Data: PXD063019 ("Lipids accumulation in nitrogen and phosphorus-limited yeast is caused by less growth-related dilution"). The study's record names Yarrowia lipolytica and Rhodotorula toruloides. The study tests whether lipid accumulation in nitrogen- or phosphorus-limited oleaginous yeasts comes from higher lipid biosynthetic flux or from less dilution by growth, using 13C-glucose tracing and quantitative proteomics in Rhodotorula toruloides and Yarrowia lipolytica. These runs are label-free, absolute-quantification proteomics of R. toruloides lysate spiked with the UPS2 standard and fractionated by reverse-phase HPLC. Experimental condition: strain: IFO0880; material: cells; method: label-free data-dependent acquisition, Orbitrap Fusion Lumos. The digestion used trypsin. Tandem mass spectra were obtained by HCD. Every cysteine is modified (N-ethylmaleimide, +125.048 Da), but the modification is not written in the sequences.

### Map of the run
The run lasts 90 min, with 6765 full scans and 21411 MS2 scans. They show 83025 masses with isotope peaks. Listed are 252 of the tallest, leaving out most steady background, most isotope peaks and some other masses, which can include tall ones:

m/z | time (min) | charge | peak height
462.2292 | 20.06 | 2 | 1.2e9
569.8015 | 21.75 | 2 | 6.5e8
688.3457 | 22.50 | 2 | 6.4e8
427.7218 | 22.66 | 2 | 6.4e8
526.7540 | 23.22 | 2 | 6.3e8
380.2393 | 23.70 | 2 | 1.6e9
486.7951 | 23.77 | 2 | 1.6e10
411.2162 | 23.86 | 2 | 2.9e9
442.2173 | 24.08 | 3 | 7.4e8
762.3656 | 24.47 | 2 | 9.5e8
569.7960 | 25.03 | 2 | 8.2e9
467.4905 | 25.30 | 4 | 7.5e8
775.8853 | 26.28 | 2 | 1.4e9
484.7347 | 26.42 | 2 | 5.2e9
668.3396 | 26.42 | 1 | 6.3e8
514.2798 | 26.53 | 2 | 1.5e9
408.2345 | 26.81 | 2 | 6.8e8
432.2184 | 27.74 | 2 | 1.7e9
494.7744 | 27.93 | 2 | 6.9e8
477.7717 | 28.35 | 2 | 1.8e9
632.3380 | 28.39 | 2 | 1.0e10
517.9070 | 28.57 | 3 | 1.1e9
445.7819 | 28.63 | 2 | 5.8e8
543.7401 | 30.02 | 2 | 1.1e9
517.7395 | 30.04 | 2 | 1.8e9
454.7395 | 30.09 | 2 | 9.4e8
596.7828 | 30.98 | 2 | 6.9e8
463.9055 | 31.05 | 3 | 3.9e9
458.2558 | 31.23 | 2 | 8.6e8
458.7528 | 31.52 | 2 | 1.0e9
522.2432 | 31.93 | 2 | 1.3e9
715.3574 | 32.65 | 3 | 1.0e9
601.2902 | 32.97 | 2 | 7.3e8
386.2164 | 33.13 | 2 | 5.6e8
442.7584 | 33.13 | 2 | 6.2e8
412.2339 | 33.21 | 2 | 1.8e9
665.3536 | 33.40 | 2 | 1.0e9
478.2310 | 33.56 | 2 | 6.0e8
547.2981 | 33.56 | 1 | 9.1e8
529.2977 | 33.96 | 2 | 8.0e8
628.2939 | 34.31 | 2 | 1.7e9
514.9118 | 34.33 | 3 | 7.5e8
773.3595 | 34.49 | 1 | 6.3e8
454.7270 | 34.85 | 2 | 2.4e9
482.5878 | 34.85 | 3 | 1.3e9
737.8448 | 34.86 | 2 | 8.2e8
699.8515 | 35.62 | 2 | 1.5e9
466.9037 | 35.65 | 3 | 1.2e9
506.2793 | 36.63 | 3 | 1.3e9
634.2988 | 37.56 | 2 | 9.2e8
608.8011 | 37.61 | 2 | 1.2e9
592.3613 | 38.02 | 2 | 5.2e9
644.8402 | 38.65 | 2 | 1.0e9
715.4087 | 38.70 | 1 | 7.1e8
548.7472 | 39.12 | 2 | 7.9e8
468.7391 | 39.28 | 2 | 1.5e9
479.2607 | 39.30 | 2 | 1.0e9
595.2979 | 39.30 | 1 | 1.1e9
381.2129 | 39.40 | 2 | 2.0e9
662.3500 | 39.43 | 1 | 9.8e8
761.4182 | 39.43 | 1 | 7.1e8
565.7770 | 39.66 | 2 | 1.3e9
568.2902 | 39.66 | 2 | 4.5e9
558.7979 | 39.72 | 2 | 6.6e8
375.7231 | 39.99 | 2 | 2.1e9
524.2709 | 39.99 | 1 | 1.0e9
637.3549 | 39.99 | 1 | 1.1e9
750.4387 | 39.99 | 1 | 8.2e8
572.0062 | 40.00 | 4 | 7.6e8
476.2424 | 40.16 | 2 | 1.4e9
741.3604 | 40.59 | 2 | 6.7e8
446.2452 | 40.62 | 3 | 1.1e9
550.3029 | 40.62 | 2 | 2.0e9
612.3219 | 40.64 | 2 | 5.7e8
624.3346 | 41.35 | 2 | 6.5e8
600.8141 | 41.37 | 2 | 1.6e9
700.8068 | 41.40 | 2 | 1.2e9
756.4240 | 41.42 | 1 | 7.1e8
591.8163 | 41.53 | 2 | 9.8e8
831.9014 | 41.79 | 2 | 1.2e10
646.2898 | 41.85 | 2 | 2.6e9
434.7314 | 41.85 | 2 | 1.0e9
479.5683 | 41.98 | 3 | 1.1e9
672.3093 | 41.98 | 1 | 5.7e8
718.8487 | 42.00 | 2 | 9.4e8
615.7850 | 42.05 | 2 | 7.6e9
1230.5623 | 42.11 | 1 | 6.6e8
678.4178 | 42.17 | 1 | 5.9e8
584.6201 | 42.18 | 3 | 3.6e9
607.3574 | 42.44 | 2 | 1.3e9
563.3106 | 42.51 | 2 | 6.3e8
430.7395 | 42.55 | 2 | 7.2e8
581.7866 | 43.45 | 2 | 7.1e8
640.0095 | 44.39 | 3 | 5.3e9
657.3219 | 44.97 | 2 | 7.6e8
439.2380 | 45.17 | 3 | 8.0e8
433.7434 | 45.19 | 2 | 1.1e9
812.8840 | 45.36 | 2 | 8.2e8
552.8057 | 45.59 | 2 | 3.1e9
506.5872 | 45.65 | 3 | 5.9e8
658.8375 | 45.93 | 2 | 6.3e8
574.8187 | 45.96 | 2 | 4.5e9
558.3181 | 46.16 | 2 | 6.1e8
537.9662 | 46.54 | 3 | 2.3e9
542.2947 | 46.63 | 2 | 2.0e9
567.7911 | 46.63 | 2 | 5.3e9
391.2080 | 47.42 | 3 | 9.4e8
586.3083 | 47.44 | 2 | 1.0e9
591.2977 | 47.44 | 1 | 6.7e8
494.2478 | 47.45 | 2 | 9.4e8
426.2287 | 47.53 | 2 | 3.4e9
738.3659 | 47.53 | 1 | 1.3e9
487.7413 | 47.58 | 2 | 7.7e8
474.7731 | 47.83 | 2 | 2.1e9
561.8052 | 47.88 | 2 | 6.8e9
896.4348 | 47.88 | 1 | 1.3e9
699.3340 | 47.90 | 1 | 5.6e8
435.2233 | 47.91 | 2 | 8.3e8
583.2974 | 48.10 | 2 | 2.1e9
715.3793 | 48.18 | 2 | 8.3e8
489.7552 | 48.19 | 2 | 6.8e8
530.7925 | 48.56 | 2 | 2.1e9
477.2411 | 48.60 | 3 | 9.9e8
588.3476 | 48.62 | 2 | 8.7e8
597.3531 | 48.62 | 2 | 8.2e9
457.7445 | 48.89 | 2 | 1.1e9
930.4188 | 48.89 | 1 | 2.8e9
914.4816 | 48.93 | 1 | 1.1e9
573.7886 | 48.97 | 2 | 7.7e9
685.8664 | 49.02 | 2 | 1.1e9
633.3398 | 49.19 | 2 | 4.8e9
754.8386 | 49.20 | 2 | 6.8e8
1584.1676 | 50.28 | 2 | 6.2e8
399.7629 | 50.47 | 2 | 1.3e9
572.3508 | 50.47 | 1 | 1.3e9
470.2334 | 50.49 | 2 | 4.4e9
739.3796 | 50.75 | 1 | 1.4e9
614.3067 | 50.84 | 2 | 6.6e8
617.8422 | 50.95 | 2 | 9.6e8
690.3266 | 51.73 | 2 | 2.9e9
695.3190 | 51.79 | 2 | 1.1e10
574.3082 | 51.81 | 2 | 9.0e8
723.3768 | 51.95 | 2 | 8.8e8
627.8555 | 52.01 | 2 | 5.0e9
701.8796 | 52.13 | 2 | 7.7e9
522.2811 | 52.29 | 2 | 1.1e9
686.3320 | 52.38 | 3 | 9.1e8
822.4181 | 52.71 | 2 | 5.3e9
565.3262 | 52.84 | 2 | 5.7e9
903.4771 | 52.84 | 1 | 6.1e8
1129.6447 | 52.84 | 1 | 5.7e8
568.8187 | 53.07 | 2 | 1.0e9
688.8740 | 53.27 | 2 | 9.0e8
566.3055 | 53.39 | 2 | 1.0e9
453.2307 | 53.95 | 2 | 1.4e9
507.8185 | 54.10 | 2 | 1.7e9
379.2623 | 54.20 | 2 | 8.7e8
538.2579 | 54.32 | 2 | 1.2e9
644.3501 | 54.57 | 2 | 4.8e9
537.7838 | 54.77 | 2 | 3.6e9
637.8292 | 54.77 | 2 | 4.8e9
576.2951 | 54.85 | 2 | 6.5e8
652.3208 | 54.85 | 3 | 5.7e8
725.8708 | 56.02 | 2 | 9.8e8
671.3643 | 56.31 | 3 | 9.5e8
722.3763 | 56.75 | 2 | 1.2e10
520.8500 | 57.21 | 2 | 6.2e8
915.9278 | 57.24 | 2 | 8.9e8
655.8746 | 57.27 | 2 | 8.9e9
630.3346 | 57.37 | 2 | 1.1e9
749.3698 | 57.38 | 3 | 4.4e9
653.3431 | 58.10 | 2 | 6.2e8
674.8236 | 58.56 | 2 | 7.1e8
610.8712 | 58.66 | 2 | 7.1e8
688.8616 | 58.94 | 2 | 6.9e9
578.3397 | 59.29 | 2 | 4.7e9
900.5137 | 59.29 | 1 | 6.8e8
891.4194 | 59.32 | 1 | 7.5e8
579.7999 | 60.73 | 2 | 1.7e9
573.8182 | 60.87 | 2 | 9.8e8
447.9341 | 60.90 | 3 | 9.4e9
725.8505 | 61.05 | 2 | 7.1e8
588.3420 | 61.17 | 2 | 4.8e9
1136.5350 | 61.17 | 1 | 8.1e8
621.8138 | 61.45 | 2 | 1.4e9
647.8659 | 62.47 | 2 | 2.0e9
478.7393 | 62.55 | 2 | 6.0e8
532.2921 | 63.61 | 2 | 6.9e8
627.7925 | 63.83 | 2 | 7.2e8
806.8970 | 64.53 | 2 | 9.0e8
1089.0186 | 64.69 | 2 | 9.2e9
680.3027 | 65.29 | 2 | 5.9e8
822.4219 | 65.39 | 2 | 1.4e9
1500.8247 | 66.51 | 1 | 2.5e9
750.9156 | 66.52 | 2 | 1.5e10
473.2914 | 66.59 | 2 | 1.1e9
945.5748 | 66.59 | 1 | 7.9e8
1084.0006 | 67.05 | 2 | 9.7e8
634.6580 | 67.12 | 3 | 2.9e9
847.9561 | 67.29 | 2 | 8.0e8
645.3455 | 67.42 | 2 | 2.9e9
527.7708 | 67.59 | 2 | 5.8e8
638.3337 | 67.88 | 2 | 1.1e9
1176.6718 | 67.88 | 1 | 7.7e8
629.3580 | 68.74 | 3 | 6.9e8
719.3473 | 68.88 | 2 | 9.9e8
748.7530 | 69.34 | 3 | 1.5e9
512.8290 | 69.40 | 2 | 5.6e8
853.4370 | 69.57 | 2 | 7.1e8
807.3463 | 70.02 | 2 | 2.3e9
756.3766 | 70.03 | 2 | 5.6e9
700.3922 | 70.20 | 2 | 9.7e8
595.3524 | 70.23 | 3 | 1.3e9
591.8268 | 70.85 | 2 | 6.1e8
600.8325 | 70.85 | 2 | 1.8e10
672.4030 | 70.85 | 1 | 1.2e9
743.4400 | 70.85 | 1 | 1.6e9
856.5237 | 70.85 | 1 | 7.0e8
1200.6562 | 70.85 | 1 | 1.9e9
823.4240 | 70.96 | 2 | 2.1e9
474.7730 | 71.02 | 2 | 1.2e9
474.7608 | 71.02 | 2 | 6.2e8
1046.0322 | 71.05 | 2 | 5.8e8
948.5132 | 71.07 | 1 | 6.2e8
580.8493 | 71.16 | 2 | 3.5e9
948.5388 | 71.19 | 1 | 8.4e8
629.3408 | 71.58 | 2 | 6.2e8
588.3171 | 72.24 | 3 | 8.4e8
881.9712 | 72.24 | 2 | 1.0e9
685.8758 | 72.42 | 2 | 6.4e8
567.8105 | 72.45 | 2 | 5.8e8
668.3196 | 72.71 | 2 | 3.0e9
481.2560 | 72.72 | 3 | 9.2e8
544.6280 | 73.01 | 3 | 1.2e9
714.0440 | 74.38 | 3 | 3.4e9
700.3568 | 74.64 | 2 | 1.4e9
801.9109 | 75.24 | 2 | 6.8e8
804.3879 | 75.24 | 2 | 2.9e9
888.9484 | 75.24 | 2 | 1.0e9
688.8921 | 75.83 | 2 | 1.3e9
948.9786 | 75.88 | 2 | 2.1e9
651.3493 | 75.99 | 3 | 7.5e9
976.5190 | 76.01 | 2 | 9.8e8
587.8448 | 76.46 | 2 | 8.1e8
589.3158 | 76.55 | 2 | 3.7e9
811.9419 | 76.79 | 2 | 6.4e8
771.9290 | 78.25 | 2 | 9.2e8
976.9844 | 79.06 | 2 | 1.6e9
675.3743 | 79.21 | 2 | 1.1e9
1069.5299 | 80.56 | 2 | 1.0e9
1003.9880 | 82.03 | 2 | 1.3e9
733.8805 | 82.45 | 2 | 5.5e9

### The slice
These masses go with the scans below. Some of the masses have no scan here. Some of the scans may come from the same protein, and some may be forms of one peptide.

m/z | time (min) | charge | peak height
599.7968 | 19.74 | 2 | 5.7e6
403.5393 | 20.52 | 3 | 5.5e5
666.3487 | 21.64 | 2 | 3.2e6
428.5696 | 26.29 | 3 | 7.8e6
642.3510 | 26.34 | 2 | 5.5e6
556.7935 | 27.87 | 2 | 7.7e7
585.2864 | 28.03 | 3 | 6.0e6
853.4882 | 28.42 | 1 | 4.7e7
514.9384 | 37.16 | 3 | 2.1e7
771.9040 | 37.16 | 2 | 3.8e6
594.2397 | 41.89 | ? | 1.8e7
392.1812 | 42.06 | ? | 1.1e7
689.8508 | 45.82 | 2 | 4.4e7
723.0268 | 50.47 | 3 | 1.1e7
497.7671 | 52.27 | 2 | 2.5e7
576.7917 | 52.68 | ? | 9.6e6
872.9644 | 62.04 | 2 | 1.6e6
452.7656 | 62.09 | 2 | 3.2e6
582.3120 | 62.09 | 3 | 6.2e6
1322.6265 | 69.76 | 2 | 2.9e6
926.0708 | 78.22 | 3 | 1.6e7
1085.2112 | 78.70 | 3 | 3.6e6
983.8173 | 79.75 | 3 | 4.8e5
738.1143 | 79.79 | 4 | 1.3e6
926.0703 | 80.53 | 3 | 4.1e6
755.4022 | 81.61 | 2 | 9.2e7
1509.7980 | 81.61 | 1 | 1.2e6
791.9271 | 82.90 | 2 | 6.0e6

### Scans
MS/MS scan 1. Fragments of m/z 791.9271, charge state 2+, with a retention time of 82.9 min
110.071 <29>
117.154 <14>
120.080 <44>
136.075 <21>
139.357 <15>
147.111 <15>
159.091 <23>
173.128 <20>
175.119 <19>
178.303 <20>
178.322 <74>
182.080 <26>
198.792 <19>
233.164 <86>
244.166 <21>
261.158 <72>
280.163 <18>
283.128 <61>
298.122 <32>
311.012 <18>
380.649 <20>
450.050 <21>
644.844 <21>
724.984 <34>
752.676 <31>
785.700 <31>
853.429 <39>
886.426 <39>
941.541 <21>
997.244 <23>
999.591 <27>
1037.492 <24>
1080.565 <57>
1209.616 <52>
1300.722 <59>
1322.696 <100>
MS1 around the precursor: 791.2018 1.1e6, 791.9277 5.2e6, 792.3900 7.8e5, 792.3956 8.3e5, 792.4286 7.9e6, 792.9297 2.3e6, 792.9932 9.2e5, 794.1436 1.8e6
Peak labels:
y_1 +Y	182.080
y_2 +T	283.128
y_7	853.429
y_9 +NI	1080.565
y_10 +E	1209.616
y_11 +L	1322.696
b_2 +IF	261.158
b_8	999.591
b_11 +DSV	1300.722
a_2	233.164
imm(F)	120.080
imm(Y)	136.075
Candidates:
1) IFLENIIRDSVTY, very high
Protein: Histone H4 (Rt10032_c06g2727, A0A511KE98)

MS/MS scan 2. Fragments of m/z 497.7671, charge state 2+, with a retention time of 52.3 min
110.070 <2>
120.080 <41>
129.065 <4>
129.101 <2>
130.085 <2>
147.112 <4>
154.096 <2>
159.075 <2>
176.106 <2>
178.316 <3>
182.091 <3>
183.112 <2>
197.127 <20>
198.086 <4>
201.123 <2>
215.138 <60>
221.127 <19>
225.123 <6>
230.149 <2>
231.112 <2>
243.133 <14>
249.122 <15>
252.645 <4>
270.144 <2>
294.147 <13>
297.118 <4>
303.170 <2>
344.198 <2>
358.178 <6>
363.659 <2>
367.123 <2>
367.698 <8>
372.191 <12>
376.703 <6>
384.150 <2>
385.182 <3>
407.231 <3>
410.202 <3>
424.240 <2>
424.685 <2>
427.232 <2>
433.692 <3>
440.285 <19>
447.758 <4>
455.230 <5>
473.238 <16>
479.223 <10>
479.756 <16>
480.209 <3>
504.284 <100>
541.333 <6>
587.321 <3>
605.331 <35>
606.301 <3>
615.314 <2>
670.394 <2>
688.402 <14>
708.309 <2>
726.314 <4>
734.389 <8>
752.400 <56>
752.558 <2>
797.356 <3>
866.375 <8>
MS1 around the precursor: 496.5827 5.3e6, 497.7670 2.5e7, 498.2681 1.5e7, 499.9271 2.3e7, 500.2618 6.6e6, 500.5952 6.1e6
Peak labels:
y_1 +K	147.112
y_2 +M(ox)	294.147
y_3 +L	407.231
y_4 +P	504.284
y_4++	252.645
y_5 +T	605.331
y_5++	303.170
y_6 +F	752.400
y_6++	376.703
b_2 +EI	243.133
y_1-H2O	129.101
y_1-NH3	130.085
y_2-CH4SO	230.149
y_4-CH4SO	440.285
y_5-CH4SO	541.333
y_5-H2O	587.321
y_6-CH4SO	688.402
y_6-H2O	734.389
y_6-H2O++	367.698
y_7-H2O++	424.240
b_2-H2O	225.123
b_3-H2O	372.191
b_4-H2O	473.238
a_2	215.138
FT-CO internal	221.127
FT-H2O internal	231.112
FT internal	249.122
PLM(ox) internal	358.178
imm(F)	120.080
Candidates:
1) EIFTPLM(ox)K, very high
Protein: Mannose-6-phosphate isomerase (FGENESH: predicted gene_1.213, A0A0K3C6T1)

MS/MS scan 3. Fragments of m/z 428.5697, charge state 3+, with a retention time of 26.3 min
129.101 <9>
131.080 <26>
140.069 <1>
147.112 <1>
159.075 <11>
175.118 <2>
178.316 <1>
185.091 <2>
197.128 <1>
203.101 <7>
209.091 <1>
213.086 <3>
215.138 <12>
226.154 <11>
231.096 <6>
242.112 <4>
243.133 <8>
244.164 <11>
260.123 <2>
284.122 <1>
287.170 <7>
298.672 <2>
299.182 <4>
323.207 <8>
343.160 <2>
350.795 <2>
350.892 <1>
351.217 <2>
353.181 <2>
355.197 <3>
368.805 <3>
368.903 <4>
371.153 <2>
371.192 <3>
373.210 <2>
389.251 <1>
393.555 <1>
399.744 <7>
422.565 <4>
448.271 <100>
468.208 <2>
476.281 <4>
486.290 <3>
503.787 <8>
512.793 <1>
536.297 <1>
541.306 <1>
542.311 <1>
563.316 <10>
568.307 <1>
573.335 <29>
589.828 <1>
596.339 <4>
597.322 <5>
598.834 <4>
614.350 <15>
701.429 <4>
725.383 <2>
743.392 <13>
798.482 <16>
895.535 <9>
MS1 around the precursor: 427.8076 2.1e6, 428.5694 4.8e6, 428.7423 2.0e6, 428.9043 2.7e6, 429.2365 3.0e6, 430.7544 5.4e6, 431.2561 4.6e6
Peak labels:
y_1 +R	175.118
y_3 +IT	389.251
y_4 +S	476.281
y_5 +P	573.335
y_5++	287.170
y_6 +K	701.429
y_6++	351.217
y_7 +P	798.482
y_7++	399.744
y_8 +P	895.535
y_8++	448.271
y_9++ +E	512.793
y_10++ +T	563.316
y_11++ +A	598.834
b_2 +SA	159.075
b_3 +T	260.123
y_9-H2O++	503.787
y_11-H2O++	589.828
b_3-H2O	242.112
b_4-H2O	371.153
b_5-H2O	468.208
a_2	131.080
p-H2O+++	422.565
PS internal	185.091
IT-H2O internal	197.128
TE-CO internal	203.101
TE-H2O internal	213.086
IT internal	215.138
PK internal	226.154
TE internal	231.096
PPK internal	323.207
Candidates:
1) SATEPPKPSITR, very high
Protein: BY PROTMAP: gi|342320357|gb|EGU12298.1| Proteophosphoglycan 5 [Rhodotorula glutinis ATCC 204091] (FGENESH: predicted gene_18.66, A0A0K3CPJ8)

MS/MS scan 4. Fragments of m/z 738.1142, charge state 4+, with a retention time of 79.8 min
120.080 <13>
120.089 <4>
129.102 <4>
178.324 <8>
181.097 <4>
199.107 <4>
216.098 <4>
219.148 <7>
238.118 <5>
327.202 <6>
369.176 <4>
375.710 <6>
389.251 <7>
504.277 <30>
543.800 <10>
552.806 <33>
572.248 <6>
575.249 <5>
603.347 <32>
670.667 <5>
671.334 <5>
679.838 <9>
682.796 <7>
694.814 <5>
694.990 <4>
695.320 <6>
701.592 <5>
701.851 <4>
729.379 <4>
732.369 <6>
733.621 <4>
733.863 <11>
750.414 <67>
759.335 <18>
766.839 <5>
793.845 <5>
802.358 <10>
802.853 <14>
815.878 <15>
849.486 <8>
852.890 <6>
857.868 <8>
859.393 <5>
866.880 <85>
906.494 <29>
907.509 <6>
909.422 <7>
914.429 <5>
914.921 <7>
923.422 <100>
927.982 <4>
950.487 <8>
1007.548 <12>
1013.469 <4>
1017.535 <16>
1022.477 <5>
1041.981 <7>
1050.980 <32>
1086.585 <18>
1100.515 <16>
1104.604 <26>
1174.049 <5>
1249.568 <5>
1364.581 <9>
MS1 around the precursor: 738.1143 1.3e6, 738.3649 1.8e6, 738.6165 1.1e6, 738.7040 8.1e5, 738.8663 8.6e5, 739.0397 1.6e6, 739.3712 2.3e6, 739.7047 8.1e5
Peak labels:
y_3 +LTR	389.251
y_4 +D	504.277
y_5 +V	603.347
y_6 +F	750.414
y_6++	375.710
y_7 +V	849.486
y_9 +TG	1007.548
y_10 +P	1104.604
y_10++	552.806
b_3 +GAS	216.098
b_14	1364.581
b_14++	682.796
b_16++ +PA	766.839
b_17++ +A	802.358
b_18++ +E	866.880
b_19++ +L	923.422
b_21++ +PT	1022.477
b_22++ +G	1050.980
b_23++ +V	1100.515
b_24++ +F	1174.049
y_10-H2O	1086.585
y_10-H2O++	543.800
b_17-NH3++	793.845
b_18-H2O++	857.868
b_21-H2O++	1013.469
b_22-H2O++	1041.981
p-NH3++++	733.863
PT-H2O internal	181.097
PT internal	199.107
PAAE internal	369.176
imm(F)	120.080
b_17++ M+1	802.853
Candidates:
1) GASPDDLAGGRHDDPAAELPTGVFVDLTR, very high
Protein: BY PROTMAP: gi|472587266|gb|EMS24765.1| Rho guanyl-nucleotide exchange factor [Rhodosporidium toruloides NP11] gi|647401193|emb|CDR47273.1| RHTO0S14e01354g1_1 [Rhodosporidium toruloides] (FGENESH: predicted gene_2.555, A0A0K3CAF9)

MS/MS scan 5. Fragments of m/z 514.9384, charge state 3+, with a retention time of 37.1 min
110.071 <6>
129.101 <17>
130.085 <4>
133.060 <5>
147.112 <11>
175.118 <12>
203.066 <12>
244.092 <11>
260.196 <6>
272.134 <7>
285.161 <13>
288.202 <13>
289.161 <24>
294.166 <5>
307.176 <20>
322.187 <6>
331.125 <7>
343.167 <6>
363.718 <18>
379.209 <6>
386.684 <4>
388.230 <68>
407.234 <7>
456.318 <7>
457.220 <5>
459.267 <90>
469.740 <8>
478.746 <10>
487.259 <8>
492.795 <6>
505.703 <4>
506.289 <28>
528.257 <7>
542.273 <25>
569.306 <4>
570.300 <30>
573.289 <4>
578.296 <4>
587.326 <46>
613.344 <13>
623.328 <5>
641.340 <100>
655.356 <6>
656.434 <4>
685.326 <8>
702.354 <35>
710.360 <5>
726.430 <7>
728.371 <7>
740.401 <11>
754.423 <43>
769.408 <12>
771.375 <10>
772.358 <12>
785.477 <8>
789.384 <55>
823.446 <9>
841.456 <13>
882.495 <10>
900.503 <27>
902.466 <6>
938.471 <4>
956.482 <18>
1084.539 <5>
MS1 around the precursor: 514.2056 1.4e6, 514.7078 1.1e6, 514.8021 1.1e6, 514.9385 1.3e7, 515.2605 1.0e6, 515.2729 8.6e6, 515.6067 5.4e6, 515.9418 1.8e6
Peak labels:
y_1 +R	175.118
y_2 +N	289.161
y_3 +V	388.230
y_4 +A	459.267
y_5 +Q	587.326
y_5++	294.166
y_6 +D	702.354
y_7 +S	789.384
y_8 +L	902.466
b_3 +LAH	322.187
b_4 +G	379.209
b_5 +Y	542.273
b_6 +V	641.340
b_7 +L	754.423
b_8 +S	841.456
b_9 +D	956.482
b_9++	478.746
b_10 +Q	1084.539
b_11++ +A	578.296
y_2-NH3	272.134
y_5-NH3	570.300
y_6-NH3	685.326
y_6-NH3++	343.167
y_7-H2O	771.375
y_7-NH3	772.358
y_7-NH3++	386.684
b_6-H2O	623.328
b_8-H2O	823.446
b_9-H2O	938.471
b_9-H2O++	469.740
a_6	613.344
a_7	726.430
SD internal	203.066
DQ internal	244.092
SDQ internal	331.125
HGYV internal	457.220
imm(H)	110.071
Candidates:
1) LAHGYVLSDQAVNR, very high
Protein: RHTO0S06e07778g2_1 (RHTO0S_06e07778g, A0A061AW83)

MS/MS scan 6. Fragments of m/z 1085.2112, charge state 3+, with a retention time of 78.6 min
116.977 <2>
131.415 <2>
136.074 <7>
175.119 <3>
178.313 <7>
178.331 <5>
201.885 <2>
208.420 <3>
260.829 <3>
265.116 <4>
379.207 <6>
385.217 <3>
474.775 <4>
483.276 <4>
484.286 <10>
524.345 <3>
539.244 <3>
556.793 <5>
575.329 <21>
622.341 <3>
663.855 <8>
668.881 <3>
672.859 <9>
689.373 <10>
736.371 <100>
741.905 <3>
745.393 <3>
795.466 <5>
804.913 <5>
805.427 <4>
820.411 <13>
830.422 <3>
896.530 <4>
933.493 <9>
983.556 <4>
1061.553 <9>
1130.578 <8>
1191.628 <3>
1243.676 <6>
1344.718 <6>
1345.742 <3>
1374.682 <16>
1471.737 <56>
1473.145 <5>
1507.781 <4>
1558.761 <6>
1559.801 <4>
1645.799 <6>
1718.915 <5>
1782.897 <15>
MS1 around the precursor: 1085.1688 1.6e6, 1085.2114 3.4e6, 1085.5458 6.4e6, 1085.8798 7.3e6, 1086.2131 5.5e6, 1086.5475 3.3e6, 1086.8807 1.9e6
Peak labels:
y_1 +R	175.119
y_3 +GF	379.207
y_5 +PV	575.329
y_6 +N	689.373
y_7 +M	820.411
y_8 +I	933.493
y_9 +Q	1061.553
y_12 +PSE	1374.682
y_13 +P	1471.737
y_13++	736.371
y_14 +S	1558.761
y_15 +S	1645.799
b_3 +LRD	385.217
b_4 +V	484.286
b_7 +PTL	795.466
b_8 +T	896.530
b_9 +S	983.556
b_10 +M(ox)	1130.578
b_11 +L	1243.676
b_11++	622.341
b_12 +T	1344.718
b_12++	672.859
b_13 +Y	1507.781
b_14++ +T	804.913
b_16 +SS	1782.897
b_9-H2O++	483.276
b_10-H2O++	556.793
b_12-H2O++	663.855
b_13-H2O++	745.393
TY internal	265.116
PPSEQ internal	539.244
imm(Y)	136.074
Candidates:
1) LRDVPTLTSM(ox)LTYTSSPPSEQIMNPVGFR, very high
Protein: Mannose-6-phosphate isomerase (FGENESH: predicted gene_1.213, A0A0K3C6T1)

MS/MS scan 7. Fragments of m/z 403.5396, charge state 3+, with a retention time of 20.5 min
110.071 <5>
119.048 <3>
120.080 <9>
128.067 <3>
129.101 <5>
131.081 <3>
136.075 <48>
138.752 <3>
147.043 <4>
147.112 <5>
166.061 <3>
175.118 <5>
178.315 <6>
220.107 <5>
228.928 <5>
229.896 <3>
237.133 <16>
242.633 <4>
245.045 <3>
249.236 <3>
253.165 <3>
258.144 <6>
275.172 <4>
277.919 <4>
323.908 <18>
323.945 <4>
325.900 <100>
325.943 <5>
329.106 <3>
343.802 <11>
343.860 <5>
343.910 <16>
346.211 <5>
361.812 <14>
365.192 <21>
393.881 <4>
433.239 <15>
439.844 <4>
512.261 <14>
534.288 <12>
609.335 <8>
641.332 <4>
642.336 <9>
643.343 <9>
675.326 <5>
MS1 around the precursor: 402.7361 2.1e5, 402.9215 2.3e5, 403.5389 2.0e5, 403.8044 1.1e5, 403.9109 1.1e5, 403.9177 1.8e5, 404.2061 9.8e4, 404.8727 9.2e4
Peak labels:
y_1 +K	147.112
y_2 +Q	275.172
y_3 +A	346.211
y_4 +S	433.239
y_5 +T	534.288
b_2 +VH	237.133
b_3 +Q	365.192
b_4 +F	512.261
b_5 +Y	675.326
y_1-H2O	129.101
y_2-NH3	258.144
imm(H)	110.071
imm(F)	120.080
imm(Y)	136.075
Candidates:
1) VHQFYTSAQK, very high
Protein: RHTO0S06e07778g2_1 (RHTO0S_06e07778g, A0A061AW83)

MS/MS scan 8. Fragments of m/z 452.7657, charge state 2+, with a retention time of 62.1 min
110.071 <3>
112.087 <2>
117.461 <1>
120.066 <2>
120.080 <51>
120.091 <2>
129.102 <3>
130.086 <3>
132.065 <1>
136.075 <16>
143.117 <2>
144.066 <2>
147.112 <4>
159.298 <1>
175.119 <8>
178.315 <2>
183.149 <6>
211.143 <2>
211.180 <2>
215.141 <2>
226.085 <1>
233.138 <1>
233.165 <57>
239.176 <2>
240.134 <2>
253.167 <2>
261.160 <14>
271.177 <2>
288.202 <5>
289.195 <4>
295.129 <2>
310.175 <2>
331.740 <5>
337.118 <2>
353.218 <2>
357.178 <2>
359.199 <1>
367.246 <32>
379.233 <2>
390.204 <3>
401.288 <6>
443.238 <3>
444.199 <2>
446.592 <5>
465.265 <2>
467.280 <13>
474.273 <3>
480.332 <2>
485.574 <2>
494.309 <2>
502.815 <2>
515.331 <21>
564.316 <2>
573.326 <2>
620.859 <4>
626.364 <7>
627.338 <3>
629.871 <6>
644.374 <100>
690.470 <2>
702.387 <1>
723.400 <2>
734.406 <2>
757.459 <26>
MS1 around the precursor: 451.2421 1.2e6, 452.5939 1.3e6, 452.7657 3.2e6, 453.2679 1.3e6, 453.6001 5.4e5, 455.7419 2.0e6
Peak labels:
y_1 +R	175.119
y_2 +I	288.202
y_3 +I	401.288
y_4 +N	515.331
y_5 +E	644.374
y_6 +L	757.459
y_6++	379.233
b_2 +FL	261.160
b_3 +E	390.204
y_2-NH3	271.177
y_5-H2O	626.364
a_2	233.165
LEN internal	357.178
imm(R-NH3)	112.087
imm(F)	120.080
Candidates:
1) FLENIIR, very high
Protein: Histone H4 (Rt10032_c06g2727, A0A511KE98)

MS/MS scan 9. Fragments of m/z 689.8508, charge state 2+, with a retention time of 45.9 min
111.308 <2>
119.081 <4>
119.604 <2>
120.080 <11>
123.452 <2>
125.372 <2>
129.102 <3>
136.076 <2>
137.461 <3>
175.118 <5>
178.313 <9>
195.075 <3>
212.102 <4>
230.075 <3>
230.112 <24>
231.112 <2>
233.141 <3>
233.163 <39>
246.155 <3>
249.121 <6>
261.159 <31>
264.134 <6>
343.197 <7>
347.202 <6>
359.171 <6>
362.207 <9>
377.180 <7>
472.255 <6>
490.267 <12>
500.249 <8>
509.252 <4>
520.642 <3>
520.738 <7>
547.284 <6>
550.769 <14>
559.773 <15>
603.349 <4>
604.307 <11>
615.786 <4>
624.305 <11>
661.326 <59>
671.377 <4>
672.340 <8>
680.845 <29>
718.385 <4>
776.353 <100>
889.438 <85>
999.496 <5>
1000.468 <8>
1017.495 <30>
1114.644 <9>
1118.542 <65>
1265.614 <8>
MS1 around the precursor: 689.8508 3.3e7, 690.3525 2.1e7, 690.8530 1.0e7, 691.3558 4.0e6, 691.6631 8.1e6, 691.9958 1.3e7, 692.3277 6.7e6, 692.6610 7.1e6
Peak labels:
y_1 +R	175.118
y_2 +A	246.155
y_3 +T	347.202
y_5 +AE	547.284
y_6 +G	604.307
y_7 +G	661.326
y_8 +D	776.353
y_9 +L	889.438
y_10 +Q	1017.495
y_10++	509.252
y_11 +T	1118.542
y_11++	559.773
y_12 +F	1265.614
b_2 +IF	261.159
b_3 +T	362.207
b_4 +Q	490.267
b_5 +L	603.349
b_6 +D	718.385
y_10-H2O	999.496
y_10-NH3	1000.468
y_10-H2O++	500.249
y_11-H2O++	550.769
y_12-H2O++	624.305
b_4-H2O	472.255
a_2	233.163
p-H2O++	680.845
TQ-H2O internal	212.102
DGG internal	230.075
TQ internal	230.112
FT-H2O internal	231.112
FT internal	249.121
TQL internal	343.197
FTQ-H2O internal	359.171
FTQ internal	377.180
imm(F)	120.080
Candidates:
1) IFTQLDGGAETAR, very high
Protein: Mannose-6-phosphate isomerase (FGENESH: predicted gene_1.213, A0A0K3C6T1)

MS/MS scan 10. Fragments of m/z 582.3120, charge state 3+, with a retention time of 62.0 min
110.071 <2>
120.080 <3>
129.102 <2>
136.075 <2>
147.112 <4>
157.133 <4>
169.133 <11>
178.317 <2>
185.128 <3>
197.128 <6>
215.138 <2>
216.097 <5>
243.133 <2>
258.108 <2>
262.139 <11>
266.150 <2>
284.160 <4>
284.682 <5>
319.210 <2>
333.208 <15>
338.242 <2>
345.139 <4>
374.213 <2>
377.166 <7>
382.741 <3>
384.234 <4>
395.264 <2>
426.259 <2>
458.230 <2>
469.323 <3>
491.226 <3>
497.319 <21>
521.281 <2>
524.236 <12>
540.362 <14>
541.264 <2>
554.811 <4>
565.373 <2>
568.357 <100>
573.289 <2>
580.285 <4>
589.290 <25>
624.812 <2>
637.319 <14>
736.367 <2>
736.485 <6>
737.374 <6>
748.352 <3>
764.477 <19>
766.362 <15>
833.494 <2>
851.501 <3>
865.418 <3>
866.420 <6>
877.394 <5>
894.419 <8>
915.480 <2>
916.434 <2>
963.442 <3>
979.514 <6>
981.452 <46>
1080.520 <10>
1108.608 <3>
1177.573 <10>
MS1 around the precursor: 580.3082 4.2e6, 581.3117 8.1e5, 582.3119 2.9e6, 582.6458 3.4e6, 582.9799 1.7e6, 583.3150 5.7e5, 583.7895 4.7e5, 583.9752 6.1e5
Peak labels:
y_1 +K	147.112
y_2 +D	262.139
y_3 +D	377.166
y_4 +F	524.236
y_5 +L	637.319
y_6 +E	766.362
y_7 +Q	894.419
y_8 +S	981.452
y_8++	491.226
y_9 +V	1080.520
y_10 +P	1177.573
y_10++	589.290
y_11++ +A	624.812
b_4	384.234
b_5 +L	497.319
b_6 +A	568.357
b_6++	284.682
b_7++ +P	333.208
b_8 +V	764.477
b_8++	382.741
b_9++ +S	426.259
b_11 +QE	1108.608
b_11++	554.811
y_1-H2O	129.102
y_6-H2O	748.352
y_7-NH3	877.394
y_8-H2O	963.442
y_10-H2O++	580.285
y_14-H2O++	736.367
b_2-NH3++	120.080
b_9-H2O	833.494
a_5	469.323
a_6	540.362
a_8	736.485
LA-CO internal	157.133
PV-CO internal	169.133
LA internal	185.128
PV internal	197.128
EL-CO internal	215.138
SQ internal	216.097
EL internal	243.133
QE internal	258.108
PVS-H2O internal	266.150
PVS internal	284.160
SQE internal	345.139
PVSQE internal	541.264
Candidates:
1) RVAGLAPVSQELFDDK, very high
Protein: RHTO0S15e02696g1_1 (RHTO0S_15e02696g, A0A061BD09)

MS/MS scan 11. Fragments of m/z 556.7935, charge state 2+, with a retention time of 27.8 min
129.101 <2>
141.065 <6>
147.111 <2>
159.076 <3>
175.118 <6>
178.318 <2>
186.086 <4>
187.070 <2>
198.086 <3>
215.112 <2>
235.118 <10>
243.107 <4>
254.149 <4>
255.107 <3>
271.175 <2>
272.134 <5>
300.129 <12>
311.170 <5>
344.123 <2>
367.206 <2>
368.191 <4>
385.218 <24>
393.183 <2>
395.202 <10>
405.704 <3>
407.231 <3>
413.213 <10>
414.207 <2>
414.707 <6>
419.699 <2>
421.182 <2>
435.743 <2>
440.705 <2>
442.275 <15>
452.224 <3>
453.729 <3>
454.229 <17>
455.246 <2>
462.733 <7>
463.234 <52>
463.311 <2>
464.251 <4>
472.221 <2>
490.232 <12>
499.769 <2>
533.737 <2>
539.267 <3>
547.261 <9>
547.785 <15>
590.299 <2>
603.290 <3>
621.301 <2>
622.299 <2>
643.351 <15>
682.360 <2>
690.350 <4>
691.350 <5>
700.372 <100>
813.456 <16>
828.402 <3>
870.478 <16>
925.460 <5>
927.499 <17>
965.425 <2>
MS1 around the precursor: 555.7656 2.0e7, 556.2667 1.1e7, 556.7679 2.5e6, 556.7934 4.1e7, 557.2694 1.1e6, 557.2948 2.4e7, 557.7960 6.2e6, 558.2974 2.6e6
Peak labels:
y_1 +R	175.118
y_4 +PAV	442.275
y_6 +SN	643.351
y_7 +G	700.372
y_8 +L	813.456
y_8++	407.231
y_9 +G	870.478
y_9++	435.743
y_10 +G	927.499
y_10++	464.251
y_11++ +A	499.769
b_3 +GGA	186.086
b_4 +G	243.107
b_5 +G	300.129
b_6 +L	413.213
y_7-H2O	682.360
y_10-H2O++	455.246
b_6-H2O	395.202
b_7-H2O	452.224
a_4	215.112
a_5	272.134
a_6	385.218
p-H2O++	547.785
Candidates:
1) GGAGGLGSNPAVR, very high
Protein: Serine/threonine-protein phosphatase 2A activator (FGENESH: predicted gene_3.643, A0A0K3CGQ2)

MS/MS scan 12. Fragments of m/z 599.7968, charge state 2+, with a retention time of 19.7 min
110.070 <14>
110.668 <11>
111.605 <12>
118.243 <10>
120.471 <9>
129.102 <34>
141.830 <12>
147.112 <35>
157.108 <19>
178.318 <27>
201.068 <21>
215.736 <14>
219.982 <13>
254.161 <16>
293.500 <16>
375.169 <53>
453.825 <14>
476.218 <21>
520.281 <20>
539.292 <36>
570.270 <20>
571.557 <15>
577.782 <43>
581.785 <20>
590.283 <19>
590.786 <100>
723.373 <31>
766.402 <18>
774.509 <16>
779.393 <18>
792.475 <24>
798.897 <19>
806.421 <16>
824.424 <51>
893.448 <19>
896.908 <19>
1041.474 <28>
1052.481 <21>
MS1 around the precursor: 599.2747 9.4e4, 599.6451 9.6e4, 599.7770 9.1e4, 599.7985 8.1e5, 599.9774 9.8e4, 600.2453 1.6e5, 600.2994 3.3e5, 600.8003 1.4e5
Peak labels:
y_1 +K	147.112
y_2 +C	375.169
y_3 +T	476.218
b_2 +RP	254.161
b_5 +TPS	539.292
b_7 +PS	723.373
b_8 +T	824.424
b_9 +C	1052.481
y_1-H2O	129.102
b_8-H2O	806.421
p-H2O++	590.786
Candidates:
1) RPTPSPSTCK, very high
Protein: BY PROTMAP: gi|472588004|gb|EMS25500.1| Cystinosin/ERS1p repeat protein [Rhodosporidium toruloides NP11] gi|647401492|emb|CDR47774.1| RHTO0S15e01728g1_1 [Rhodosporidium toruloides] (FGENESH: predicted gene_7.462, A0A0K3CLY7)

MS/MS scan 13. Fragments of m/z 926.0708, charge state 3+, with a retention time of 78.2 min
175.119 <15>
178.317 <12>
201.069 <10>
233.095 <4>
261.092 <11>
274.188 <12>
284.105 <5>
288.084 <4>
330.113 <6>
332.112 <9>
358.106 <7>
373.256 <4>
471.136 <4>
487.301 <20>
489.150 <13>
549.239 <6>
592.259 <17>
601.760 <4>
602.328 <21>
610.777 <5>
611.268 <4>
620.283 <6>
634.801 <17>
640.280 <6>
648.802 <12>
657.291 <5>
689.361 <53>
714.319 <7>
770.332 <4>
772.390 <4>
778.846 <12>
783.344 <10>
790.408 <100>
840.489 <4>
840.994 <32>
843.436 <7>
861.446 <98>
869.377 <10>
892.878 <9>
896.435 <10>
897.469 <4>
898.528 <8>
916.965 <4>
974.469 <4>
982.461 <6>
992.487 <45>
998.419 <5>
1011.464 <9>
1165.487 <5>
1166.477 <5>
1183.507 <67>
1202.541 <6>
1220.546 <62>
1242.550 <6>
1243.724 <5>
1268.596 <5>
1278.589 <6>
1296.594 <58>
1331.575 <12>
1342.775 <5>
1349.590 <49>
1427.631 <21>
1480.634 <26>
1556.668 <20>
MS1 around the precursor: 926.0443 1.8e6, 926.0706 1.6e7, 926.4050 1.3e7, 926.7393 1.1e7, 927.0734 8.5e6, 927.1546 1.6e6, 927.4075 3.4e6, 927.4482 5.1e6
Peak labels:
y_1 +R	175.119
y_2 +V	274.188
y_3 +V	373.256
y_4 +N	487.301
y_5 +D	602.328
y_6 +S	689.361
y_7 +T	790.408
y_8 +A	861.446
y_9 +M	992.487
y_10 +C	1220.546
y_10++	610.777
y_11 +E	1349.590
y_12 +M	1480.634
b_5	549.239
b_6 +A	620.283
b_7 +Y	783.344
b_8 +L	896.435
b_9 +D	1011.464
b_11 +GD	1183.507
b_11++	592.259
b_12 +I	1296.594
b_12++	648.802
b_13 +M	1427.631
b_13++	714.319
b_14 +E	1556.668
b_14++	778.846
b_15++ +C	892.878
y_7-H2O	772.390
y_8-H2O	843.436
y_9-H2O	974.469
y_10-H2O	1202.541
y_11-H2O	1331.575
b_11-H2O	1165.487
b_11-NH3	1166.477
b_12-H2O	1278.589
b_12-NH3++	640.280
b_14-NH3++	770.332
a_12	1268.596
ME-CO internal	233.095
ME internal	261.092
DGD internal	288.084
EC-CO internal	330.113
EC internal	358.106
MEC-H2O internal	471.136
MEC internal	489.150
Candidates:
1) ANEPHAYLDGDIMECMATSDNVVR, very high
Protein: Mannose-6-phosphate isomerase (FGENESH: predicted gene_1.213, A0A0K3C6T1)

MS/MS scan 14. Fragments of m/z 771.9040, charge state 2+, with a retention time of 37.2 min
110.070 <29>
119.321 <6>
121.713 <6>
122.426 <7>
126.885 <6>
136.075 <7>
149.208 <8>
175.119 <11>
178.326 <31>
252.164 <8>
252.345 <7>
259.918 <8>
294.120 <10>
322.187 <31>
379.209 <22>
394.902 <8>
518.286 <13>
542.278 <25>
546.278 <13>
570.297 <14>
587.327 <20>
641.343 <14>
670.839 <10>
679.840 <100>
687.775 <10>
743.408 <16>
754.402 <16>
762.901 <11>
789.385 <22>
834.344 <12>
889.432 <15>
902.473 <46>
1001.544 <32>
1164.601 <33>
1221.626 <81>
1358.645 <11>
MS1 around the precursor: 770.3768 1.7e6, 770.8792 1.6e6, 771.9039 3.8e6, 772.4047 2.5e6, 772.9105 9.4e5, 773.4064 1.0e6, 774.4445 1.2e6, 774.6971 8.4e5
The same neutral mass as scan 5, in a different charge state and at about the same time. Recurring here: scan 5's b_3, b_4, b_5, b_6, y_1, y_5, y_7 and y_8.
Peak labels:
y_1 +R	175.119
y_5	587.327
y_7 +SD	789.385
y_8 +L	902.473
y_9 +V	1001.544
y_10 +Y	1164.601
y_11 +G	1221.626
y_12++ +H	679.840
b_3 +LAH	322.187
b_4 +G	379.209
b_5 +Y	542.278
b_6 +V	641.343
y_5-NH3	570.297
y_12-H2O++	670.839
p-H2O++	762.901
imm(H)	110.070
imm(Y)	136.075
Candidates:
1) LAHGYVLSDQAVNR, very high
Protein: RHTO0S06e07778g2_1 (RHTO0S_06e07778g, A0A061AW83)

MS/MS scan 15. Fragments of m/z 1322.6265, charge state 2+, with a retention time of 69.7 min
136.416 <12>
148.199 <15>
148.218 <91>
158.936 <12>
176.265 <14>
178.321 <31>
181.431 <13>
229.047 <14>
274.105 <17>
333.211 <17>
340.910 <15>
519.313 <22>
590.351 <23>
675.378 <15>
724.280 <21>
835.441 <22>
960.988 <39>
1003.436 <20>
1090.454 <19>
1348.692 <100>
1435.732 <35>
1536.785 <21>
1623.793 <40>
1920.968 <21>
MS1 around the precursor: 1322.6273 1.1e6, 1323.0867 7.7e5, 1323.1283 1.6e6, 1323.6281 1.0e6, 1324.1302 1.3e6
Peak labels:
y_3 +VSK	333.211
y_5 +SV	519.313
y_6 +A	590.351
y_9 +SSA	835.441
y_14	1348.692
y_15 +S	1435.732
y_16 +T	1536.785
y_17 +S	1623.793
y_20 +PSL	1920.968
y_20++	960.988
b_3 +DAS	274.105
b_7	724.280
b_10-H2O	1003.436
b_11-H2O	1090.454
Candidates:
1) DASTFDSPSLSTSPSETVSSAASVVSK, high
Protein: FGENESH: predicted gene_8.110 protein (FGENESH: predicted gene_8.110, A0A0K3CFB2)

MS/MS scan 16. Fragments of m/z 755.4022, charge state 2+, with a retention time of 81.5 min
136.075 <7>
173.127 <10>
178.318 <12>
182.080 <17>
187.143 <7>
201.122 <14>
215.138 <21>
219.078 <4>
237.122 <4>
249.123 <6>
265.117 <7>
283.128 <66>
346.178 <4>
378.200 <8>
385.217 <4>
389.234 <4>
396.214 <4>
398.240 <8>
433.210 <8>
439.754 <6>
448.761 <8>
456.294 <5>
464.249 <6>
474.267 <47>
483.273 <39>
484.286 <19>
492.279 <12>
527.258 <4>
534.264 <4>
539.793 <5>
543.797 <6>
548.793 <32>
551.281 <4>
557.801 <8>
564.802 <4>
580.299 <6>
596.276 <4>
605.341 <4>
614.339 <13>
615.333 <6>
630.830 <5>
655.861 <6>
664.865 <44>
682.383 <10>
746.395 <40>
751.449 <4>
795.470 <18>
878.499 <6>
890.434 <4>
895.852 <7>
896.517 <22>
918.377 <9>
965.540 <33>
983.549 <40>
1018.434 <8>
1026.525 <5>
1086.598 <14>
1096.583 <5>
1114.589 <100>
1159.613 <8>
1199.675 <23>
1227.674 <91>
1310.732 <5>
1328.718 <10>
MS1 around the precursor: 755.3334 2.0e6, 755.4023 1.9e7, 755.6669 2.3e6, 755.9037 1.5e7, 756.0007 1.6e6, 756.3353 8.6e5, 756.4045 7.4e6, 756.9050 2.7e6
Against scan 6, this peptide measures about 1743.82 Da lighter. Shared peaks include scan 6's b_3, b_4, b_7, b_8 and b_9.
Peak labels:
y_1 +Y	182.080
y_2 +T	283.128
y_3 +L	396.214
y_4 +M	527.258
y_9	1026.525
b_3 +LRD	385.217
b_4 +V	484.286
b_6 +PT	682.383
b_7 +L	795.470
b_7++	398.240
b_8 +T	896.517
b_8++	448.761
b_9 +S	983.549
b_9++	492.279
b_10 +M	1114.589
b_10++	557.801
b_11 +L	1227.674
b_11++	614.339
b_12 +T	1328.718
b_12++	664.865
y_2-H2O	265.117
y_3-H2O	378.200
y_5-H2O	596.276
b_7-H2O++	389.234
b_8-H2O	878.499
b_8-H2O++	439.754
b_9-H2O	965.540
b_9-H2O++	483.273
b_10-H2O	1096.583
b_10-H2O++	548.793
b_11-H2O++	605.341
b_12-H2O++	655.861
a_4	456.294
a_10	1086.598
a_11	1199.675
p-H2O++	746.395
TL-CO internal	187.143
TL internal	215.138
SM internal	219.078
MLT internal	346.178
LTSM internal	433.210
imm(Y)	136.075
Candidates:
1) LRDVPTLTSMLTY, very high
Protein: Mannose-6-phosphate isomerase (FGENESH: predicted gene_1.213, A0A0K3C6T1)

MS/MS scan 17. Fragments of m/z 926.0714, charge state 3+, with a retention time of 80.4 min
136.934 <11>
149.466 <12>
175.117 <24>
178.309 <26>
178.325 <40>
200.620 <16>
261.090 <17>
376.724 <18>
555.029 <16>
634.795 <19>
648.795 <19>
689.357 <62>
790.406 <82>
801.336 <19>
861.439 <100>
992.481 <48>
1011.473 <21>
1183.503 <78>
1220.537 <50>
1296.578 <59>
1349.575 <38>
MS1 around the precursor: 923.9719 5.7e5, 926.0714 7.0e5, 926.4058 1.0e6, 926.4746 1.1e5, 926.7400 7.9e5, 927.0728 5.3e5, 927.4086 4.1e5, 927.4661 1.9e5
Same precursor as scan 13, but 2 min later. Shared peaks include scan 13's b_12++, y_1, y_6, y_7, y_8, y_9, y_10 and y_11.
Peak labels:
y_1 +R	175.117
y_6	689.357
y_7 +T	790.406
y_8 +A	861.439
y_9 +M	992.481
y_10 +C	1220.537
y_11 +E	1349.575
b_11	1183.503
b_12 +I	1296.578
b_12++	648.795
ME internal	261.090
Candidates:
1) ANEPHAYLDGDIMECMATSDNVVR, high
Protein: Mannose-6-phosphate isomerase (FGENESH: predicted gene_1.213, A0A0K3C6T1)

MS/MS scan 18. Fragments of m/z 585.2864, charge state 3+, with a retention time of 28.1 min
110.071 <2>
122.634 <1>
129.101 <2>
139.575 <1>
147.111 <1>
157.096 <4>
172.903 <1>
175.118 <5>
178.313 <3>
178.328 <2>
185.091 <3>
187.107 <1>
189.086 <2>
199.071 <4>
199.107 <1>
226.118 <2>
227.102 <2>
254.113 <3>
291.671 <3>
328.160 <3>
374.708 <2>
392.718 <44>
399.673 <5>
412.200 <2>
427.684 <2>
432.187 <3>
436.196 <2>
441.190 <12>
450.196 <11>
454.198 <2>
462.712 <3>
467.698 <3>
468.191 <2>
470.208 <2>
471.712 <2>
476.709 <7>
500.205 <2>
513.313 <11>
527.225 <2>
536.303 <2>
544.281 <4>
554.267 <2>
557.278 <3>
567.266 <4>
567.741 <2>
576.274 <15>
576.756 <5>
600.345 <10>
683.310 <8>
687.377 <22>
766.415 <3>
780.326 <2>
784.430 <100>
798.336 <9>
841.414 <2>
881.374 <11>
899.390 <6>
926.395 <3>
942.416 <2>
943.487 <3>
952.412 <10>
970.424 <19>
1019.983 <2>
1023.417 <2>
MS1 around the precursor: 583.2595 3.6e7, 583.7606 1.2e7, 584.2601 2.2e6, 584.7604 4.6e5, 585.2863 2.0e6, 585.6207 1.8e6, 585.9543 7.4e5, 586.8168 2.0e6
Peak labels:
y_1 +R	175.118
y_4 +PQL	513.313
y_5 +S	600.345
y_6 +S	687.377
y_7 +P	784.430
y_7++	392.718
b_2 +TS	189.086
b_5 +SHN	527.225
b_7 +GV	683.310
b_8 +D	798.336
b_8++	399.673
b_9 +T	899.390
b_9++	450.196
b_10 +A	970.424
y_5-H2O++	291.671
y_7-H2O	766.415
b_8-H2O	780.326
b_9-H2O	881.374
b_9-H2O++	441.190
b_10-H2O	952.412
b_10-H2O++	476.709
GV-CO internal	129.101
GV internal	157.096
PS internal	185.091
PQ internal	226.118
imm(H)	110.071
Candidates:
1) TSSHNGVDTAPSSPQLR, very high
Protein: FGENESH: predicted gene_8.110 protein (FGENESH: predicted gene_8.110, A0A0K3CFB2)

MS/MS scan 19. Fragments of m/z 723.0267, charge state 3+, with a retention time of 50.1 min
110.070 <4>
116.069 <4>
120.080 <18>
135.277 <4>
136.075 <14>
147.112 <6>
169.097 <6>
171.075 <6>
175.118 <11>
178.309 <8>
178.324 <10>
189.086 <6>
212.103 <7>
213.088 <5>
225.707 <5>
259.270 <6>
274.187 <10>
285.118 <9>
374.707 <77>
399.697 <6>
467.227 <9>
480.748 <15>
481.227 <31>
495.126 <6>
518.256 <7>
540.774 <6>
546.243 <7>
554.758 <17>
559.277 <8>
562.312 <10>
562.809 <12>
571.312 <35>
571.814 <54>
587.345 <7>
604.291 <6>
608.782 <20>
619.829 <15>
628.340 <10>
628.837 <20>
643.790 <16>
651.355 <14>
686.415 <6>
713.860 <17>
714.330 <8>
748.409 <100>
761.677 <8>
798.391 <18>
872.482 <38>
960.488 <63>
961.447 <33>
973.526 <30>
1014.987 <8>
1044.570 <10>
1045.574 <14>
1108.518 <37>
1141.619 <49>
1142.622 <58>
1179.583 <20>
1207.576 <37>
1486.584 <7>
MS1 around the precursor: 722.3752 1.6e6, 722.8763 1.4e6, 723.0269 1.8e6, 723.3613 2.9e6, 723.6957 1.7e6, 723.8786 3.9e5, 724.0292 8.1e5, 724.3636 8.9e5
Peak labels:
y_1 +R	175.118
y_6	651.355
y_7 +P	748.409
y_7++	374.707
y_9 +PD	960.488
y_9++	480.748
b_8	798.391
b_8++	399.697
b_9 +Y	961.447
b_9++	481.227
b_10 +F	1108.518
b_10++	554.758
b_11 +V	1207.576
b_11++	604.291
b_10-NH3++	546.243
a_11	1179.583
PA internal	169.097
PD internal	213.088
imm(F)	120.080
imm(Y)	136.075
Candidates:
1) NSSRPAANYFVPDPPGPPQR, high
Protein: BY PROTMAP: gi|342320357|gb|EGU12298.1| Proteophosphoglycan 5 [Rhodotorula glutinis ATCC 204091] (FGENESH: predicted gene_18.66, A0A0K3CPJ8)

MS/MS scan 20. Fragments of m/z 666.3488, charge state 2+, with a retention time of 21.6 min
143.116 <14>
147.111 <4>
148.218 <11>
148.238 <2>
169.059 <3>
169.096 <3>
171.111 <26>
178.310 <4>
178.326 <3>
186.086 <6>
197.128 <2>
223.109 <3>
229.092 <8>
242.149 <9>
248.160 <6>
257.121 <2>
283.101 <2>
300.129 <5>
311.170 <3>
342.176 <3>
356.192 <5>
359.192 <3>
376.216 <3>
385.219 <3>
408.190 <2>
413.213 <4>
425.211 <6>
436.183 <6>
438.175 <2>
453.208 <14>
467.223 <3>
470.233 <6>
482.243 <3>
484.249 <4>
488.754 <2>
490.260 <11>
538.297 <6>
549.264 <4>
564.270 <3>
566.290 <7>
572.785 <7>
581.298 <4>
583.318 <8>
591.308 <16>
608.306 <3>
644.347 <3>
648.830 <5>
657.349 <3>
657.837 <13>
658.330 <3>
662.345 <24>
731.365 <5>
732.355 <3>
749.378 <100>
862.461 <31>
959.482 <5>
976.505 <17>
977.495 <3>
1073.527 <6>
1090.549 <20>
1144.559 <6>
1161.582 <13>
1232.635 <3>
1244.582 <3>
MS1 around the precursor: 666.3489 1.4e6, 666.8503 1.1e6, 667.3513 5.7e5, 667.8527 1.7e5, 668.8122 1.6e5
Peak labels: -
Candidates: unidentified

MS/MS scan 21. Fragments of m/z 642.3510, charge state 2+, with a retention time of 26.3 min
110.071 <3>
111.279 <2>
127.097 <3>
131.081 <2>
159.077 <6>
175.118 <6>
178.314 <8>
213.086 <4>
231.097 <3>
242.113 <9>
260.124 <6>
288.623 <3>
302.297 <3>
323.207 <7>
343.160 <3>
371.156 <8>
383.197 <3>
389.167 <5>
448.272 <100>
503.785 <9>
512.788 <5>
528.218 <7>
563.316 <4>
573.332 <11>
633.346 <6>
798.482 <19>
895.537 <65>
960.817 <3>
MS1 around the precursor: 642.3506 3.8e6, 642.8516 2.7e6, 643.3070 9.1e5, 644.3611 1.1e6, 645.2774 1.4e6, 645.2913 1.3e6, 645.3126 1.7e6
Same neutral mass as scan 3, at another charge and at about the same time. Recurring here: scan 3's b_3, y_1, y_5, y_7, y_8, y_8++, y_9++ and y_10++.
Peak labels:
y_1 +R	175.118
y_5	573.332
y_7 +PK	798.482
y_8 +P	895.537
y_8++	448.272
y_9++ +E	512.788
y_10++ +T	563.316
b_2 +SA	159.077
b_3 +T	260.124
b_4 +E	389.167
y_9-H2O++	503.785
b_3-H2O	242.113
b_4-H2O	371.156
a_2	131.081
p-H2O++	633.346
TE-H2O internal	213.086
TE internal	231.097
PPK internal	323.207
Candidates:
1) SATEPPKPSITR, very high
Protein: BY PROTMAP: gi|342320357|gb|EGU12298.1| Proteophosphoglycan 5 [Rhodotorula glutinis ATCC 204091] (FGENESH: predicted gene_18.66, A0A0K3CPJ8)

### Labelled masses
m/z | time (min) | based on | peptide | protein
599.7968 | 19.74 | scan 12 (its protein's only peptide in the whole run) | RPTPSPSTCK | BY PROTMAP: gi|472588004|gb|EMS25500.1| Cystinosin/ERS1p repeat protein [Rhodosporidium toruloides NP11] gi|647401492|emb|CDR47774.1| RHTO0S15e01728g1_1 [Rhodosporidium toruloides] (A0A0K3CLY7) (rests on one peptide)
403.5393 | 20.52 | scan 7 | VHQFYTSAQK | RHTO0S06e07778g2_1 (A0A061AW83)
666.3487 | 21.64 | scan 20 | no label | -
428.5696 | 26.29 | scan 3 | SATEPPKPSITR | BY PROTMAP: gi|342320357|gb|EGU12298.1| Proteophosphoglycan 5 [Rhodotorula glutinis ATCC 204091] (A0A0K3CPJ8)
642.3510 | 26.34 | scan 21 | SATEPPKPSITR | BY PROTMAP: gi|342320357|gb|EGU12298.1| Proteophosphoglycan 5 [Rhodotorula glutinis ATCC 204091] (A0A0K3CPJ8)
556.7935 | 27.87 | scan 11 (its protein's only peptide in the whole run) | GGAGGLGSNPAVR | Serine/threonine-protein phosphatase 2A activator (A0A0K3CGQ2) (rests on one peptide)
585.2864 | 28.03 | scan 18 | TSSHNGVDTAPSSPQLR | FGENESH: predicted gene_8.110 protein (A0A0K3CFB2)
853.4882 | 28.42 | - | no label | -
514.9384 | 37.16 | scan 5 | LAHGYVLSDQAVNR | RHTO0S06e07778g2_1 (A0A061AW83)
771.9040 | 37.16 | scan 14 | LAHGYVLSDQAVNR | RHTO0S06e07778g2_1 (A0A061AW83)
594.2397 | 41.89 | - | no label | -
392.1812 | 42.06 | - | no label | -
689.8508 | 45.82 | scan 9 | IFTQLDGGAETAR | Mannose-6-phosphate isomerase (A0A0K3C6T1)
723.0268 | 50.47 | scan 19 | NSSRPAANYFVPDPPGPPQR | BY PROTMAP: gi|342320357|gb|EGU12298.1| Proteophosphoglycan 5 [Rhodotorula glutinis ATCC 204091] (A0A0K3CPJ8)
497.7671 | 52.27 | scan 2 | EIFTPLM(ox)K | Mannose-6-phosphate isomerase (A0A0K3C6T1)
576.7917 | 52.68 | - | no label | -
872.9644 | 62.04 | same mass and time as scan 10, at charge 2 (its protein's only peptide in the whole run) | RVAGLAPVSQELFDDK | RHTO0S15e02696g1_1 (A0A061BD09) (rests on one peptide)
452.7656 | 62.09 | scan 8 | FLENIIR | Histone H4 (A0A511KE98)
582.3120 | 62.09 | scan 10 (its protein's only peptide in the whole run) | RVAGLAPVSQELFDDK | RHTO0S15e02696g1_1 (A0A061BD09) (rests on one peptide)
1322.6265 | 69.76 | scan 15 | DASTFDSPSLSTSPSETVSSAASVVSK | FGENESH: predicted gene_8.110 protein (A0A0K3CFB2)
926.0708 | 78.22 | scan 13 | ANEPHAYLDGDIMECMATSDNVVR | Mannose-6-phosphate isomerase (A0A0K3C6T1)
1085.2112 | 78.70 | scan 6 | LRDVPTLTSM(ox)LTYTSSPPSEQIMNPVGFR | Mannose-6-phosphate isomerase (A0A0K3C6T1)
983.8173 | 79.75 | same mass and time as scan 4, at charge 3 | GASPDDLAGGRHDDPAAELPTGVFVDLTR | BY PROTMAP: gi|472587266|gb|EMS24765.1| Rho guanyl-nucleotide exchange factor [Rhodosporidium toruloides NP11] gi|647401193|emb|CDR47273.1| RHTO0S14e01354g1_1 [Rhodosporidium toruloides] (A0A0K3CAF9)
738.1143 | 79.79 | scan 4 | GASPDDLAGGRHDDPAAELPTGVFVDLTR | BY PROTMAP: gi|472587266|gb|EMS24765.1| Rho guanyl-nucleotide exchange factor [Rhodosporidium toruloides NP11] gi|647401193|emb|CDR47273.1| RHTO0S14e01354g1_1 [Rhodosporidium toruloides] (A0A0K3CAF9)
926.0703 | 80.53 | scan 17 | ANEPHAYLDGDIMECMATSDNVVR | Mannose-6-phosphate isomerase (A0A0K3C6T1)
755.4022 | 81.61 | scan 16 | LRDVPTLTSMLTY | Mannose-6-phosphate isomerase (A0A0K3C6T1)
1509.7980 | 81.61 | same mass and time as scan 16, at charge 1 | LRDVPTLTSMLTY | Mannose-6-phosphate isomerase (A0A0K3C6T1)
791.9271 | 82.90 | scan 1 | IFLENIIRDSVTY | Histone H4 (A0A511KE98)

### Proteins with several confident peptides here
- Scans 1 and 8: 2 peptides of Histone H4 (Rt10032_c06g2727, A0A511KE98). These scans cover residues 607-619 of its 649 residues.
- Scans 2, 6, 9, 13, 16 and 17: 5 peptides of Mannose-6-phosphate isomerase (FGENESH: predicted gene_1.213, A0A0K3C6T1). These scans cover residues 199-206, 272-295, 302-330 and 370-382 of its 425 residues.
- Scans 3, 19 and 21: 2 peptides of BY PROTMAP: gi|342320357|gb|EGU12298.1| Proteophosphoglycan 5 [Rhodotorula glutinis ATCC 204091] (FGENESH: predicted gene_18.66, A0A0K3CPJ8). These scans cover residues 1204-1223 and 1404-1415 of its 3016 residues.
- Scans 5, 7 and 14: 2 peptides of RHTO0S06e07778g2_1 (RHTO0S_06e07778g, A0A061AW83). These scans cover residues 120-133 and 209-218 of its 293 residues.
- Scans 15 and 18: 2 peptides of FGENESH: predicted gene_8.110 protein (FGENESH: predicted gene_8.110, A0A0K3CFB2). These scans cover residues 288-314 and 681-697 of its 1235 residues.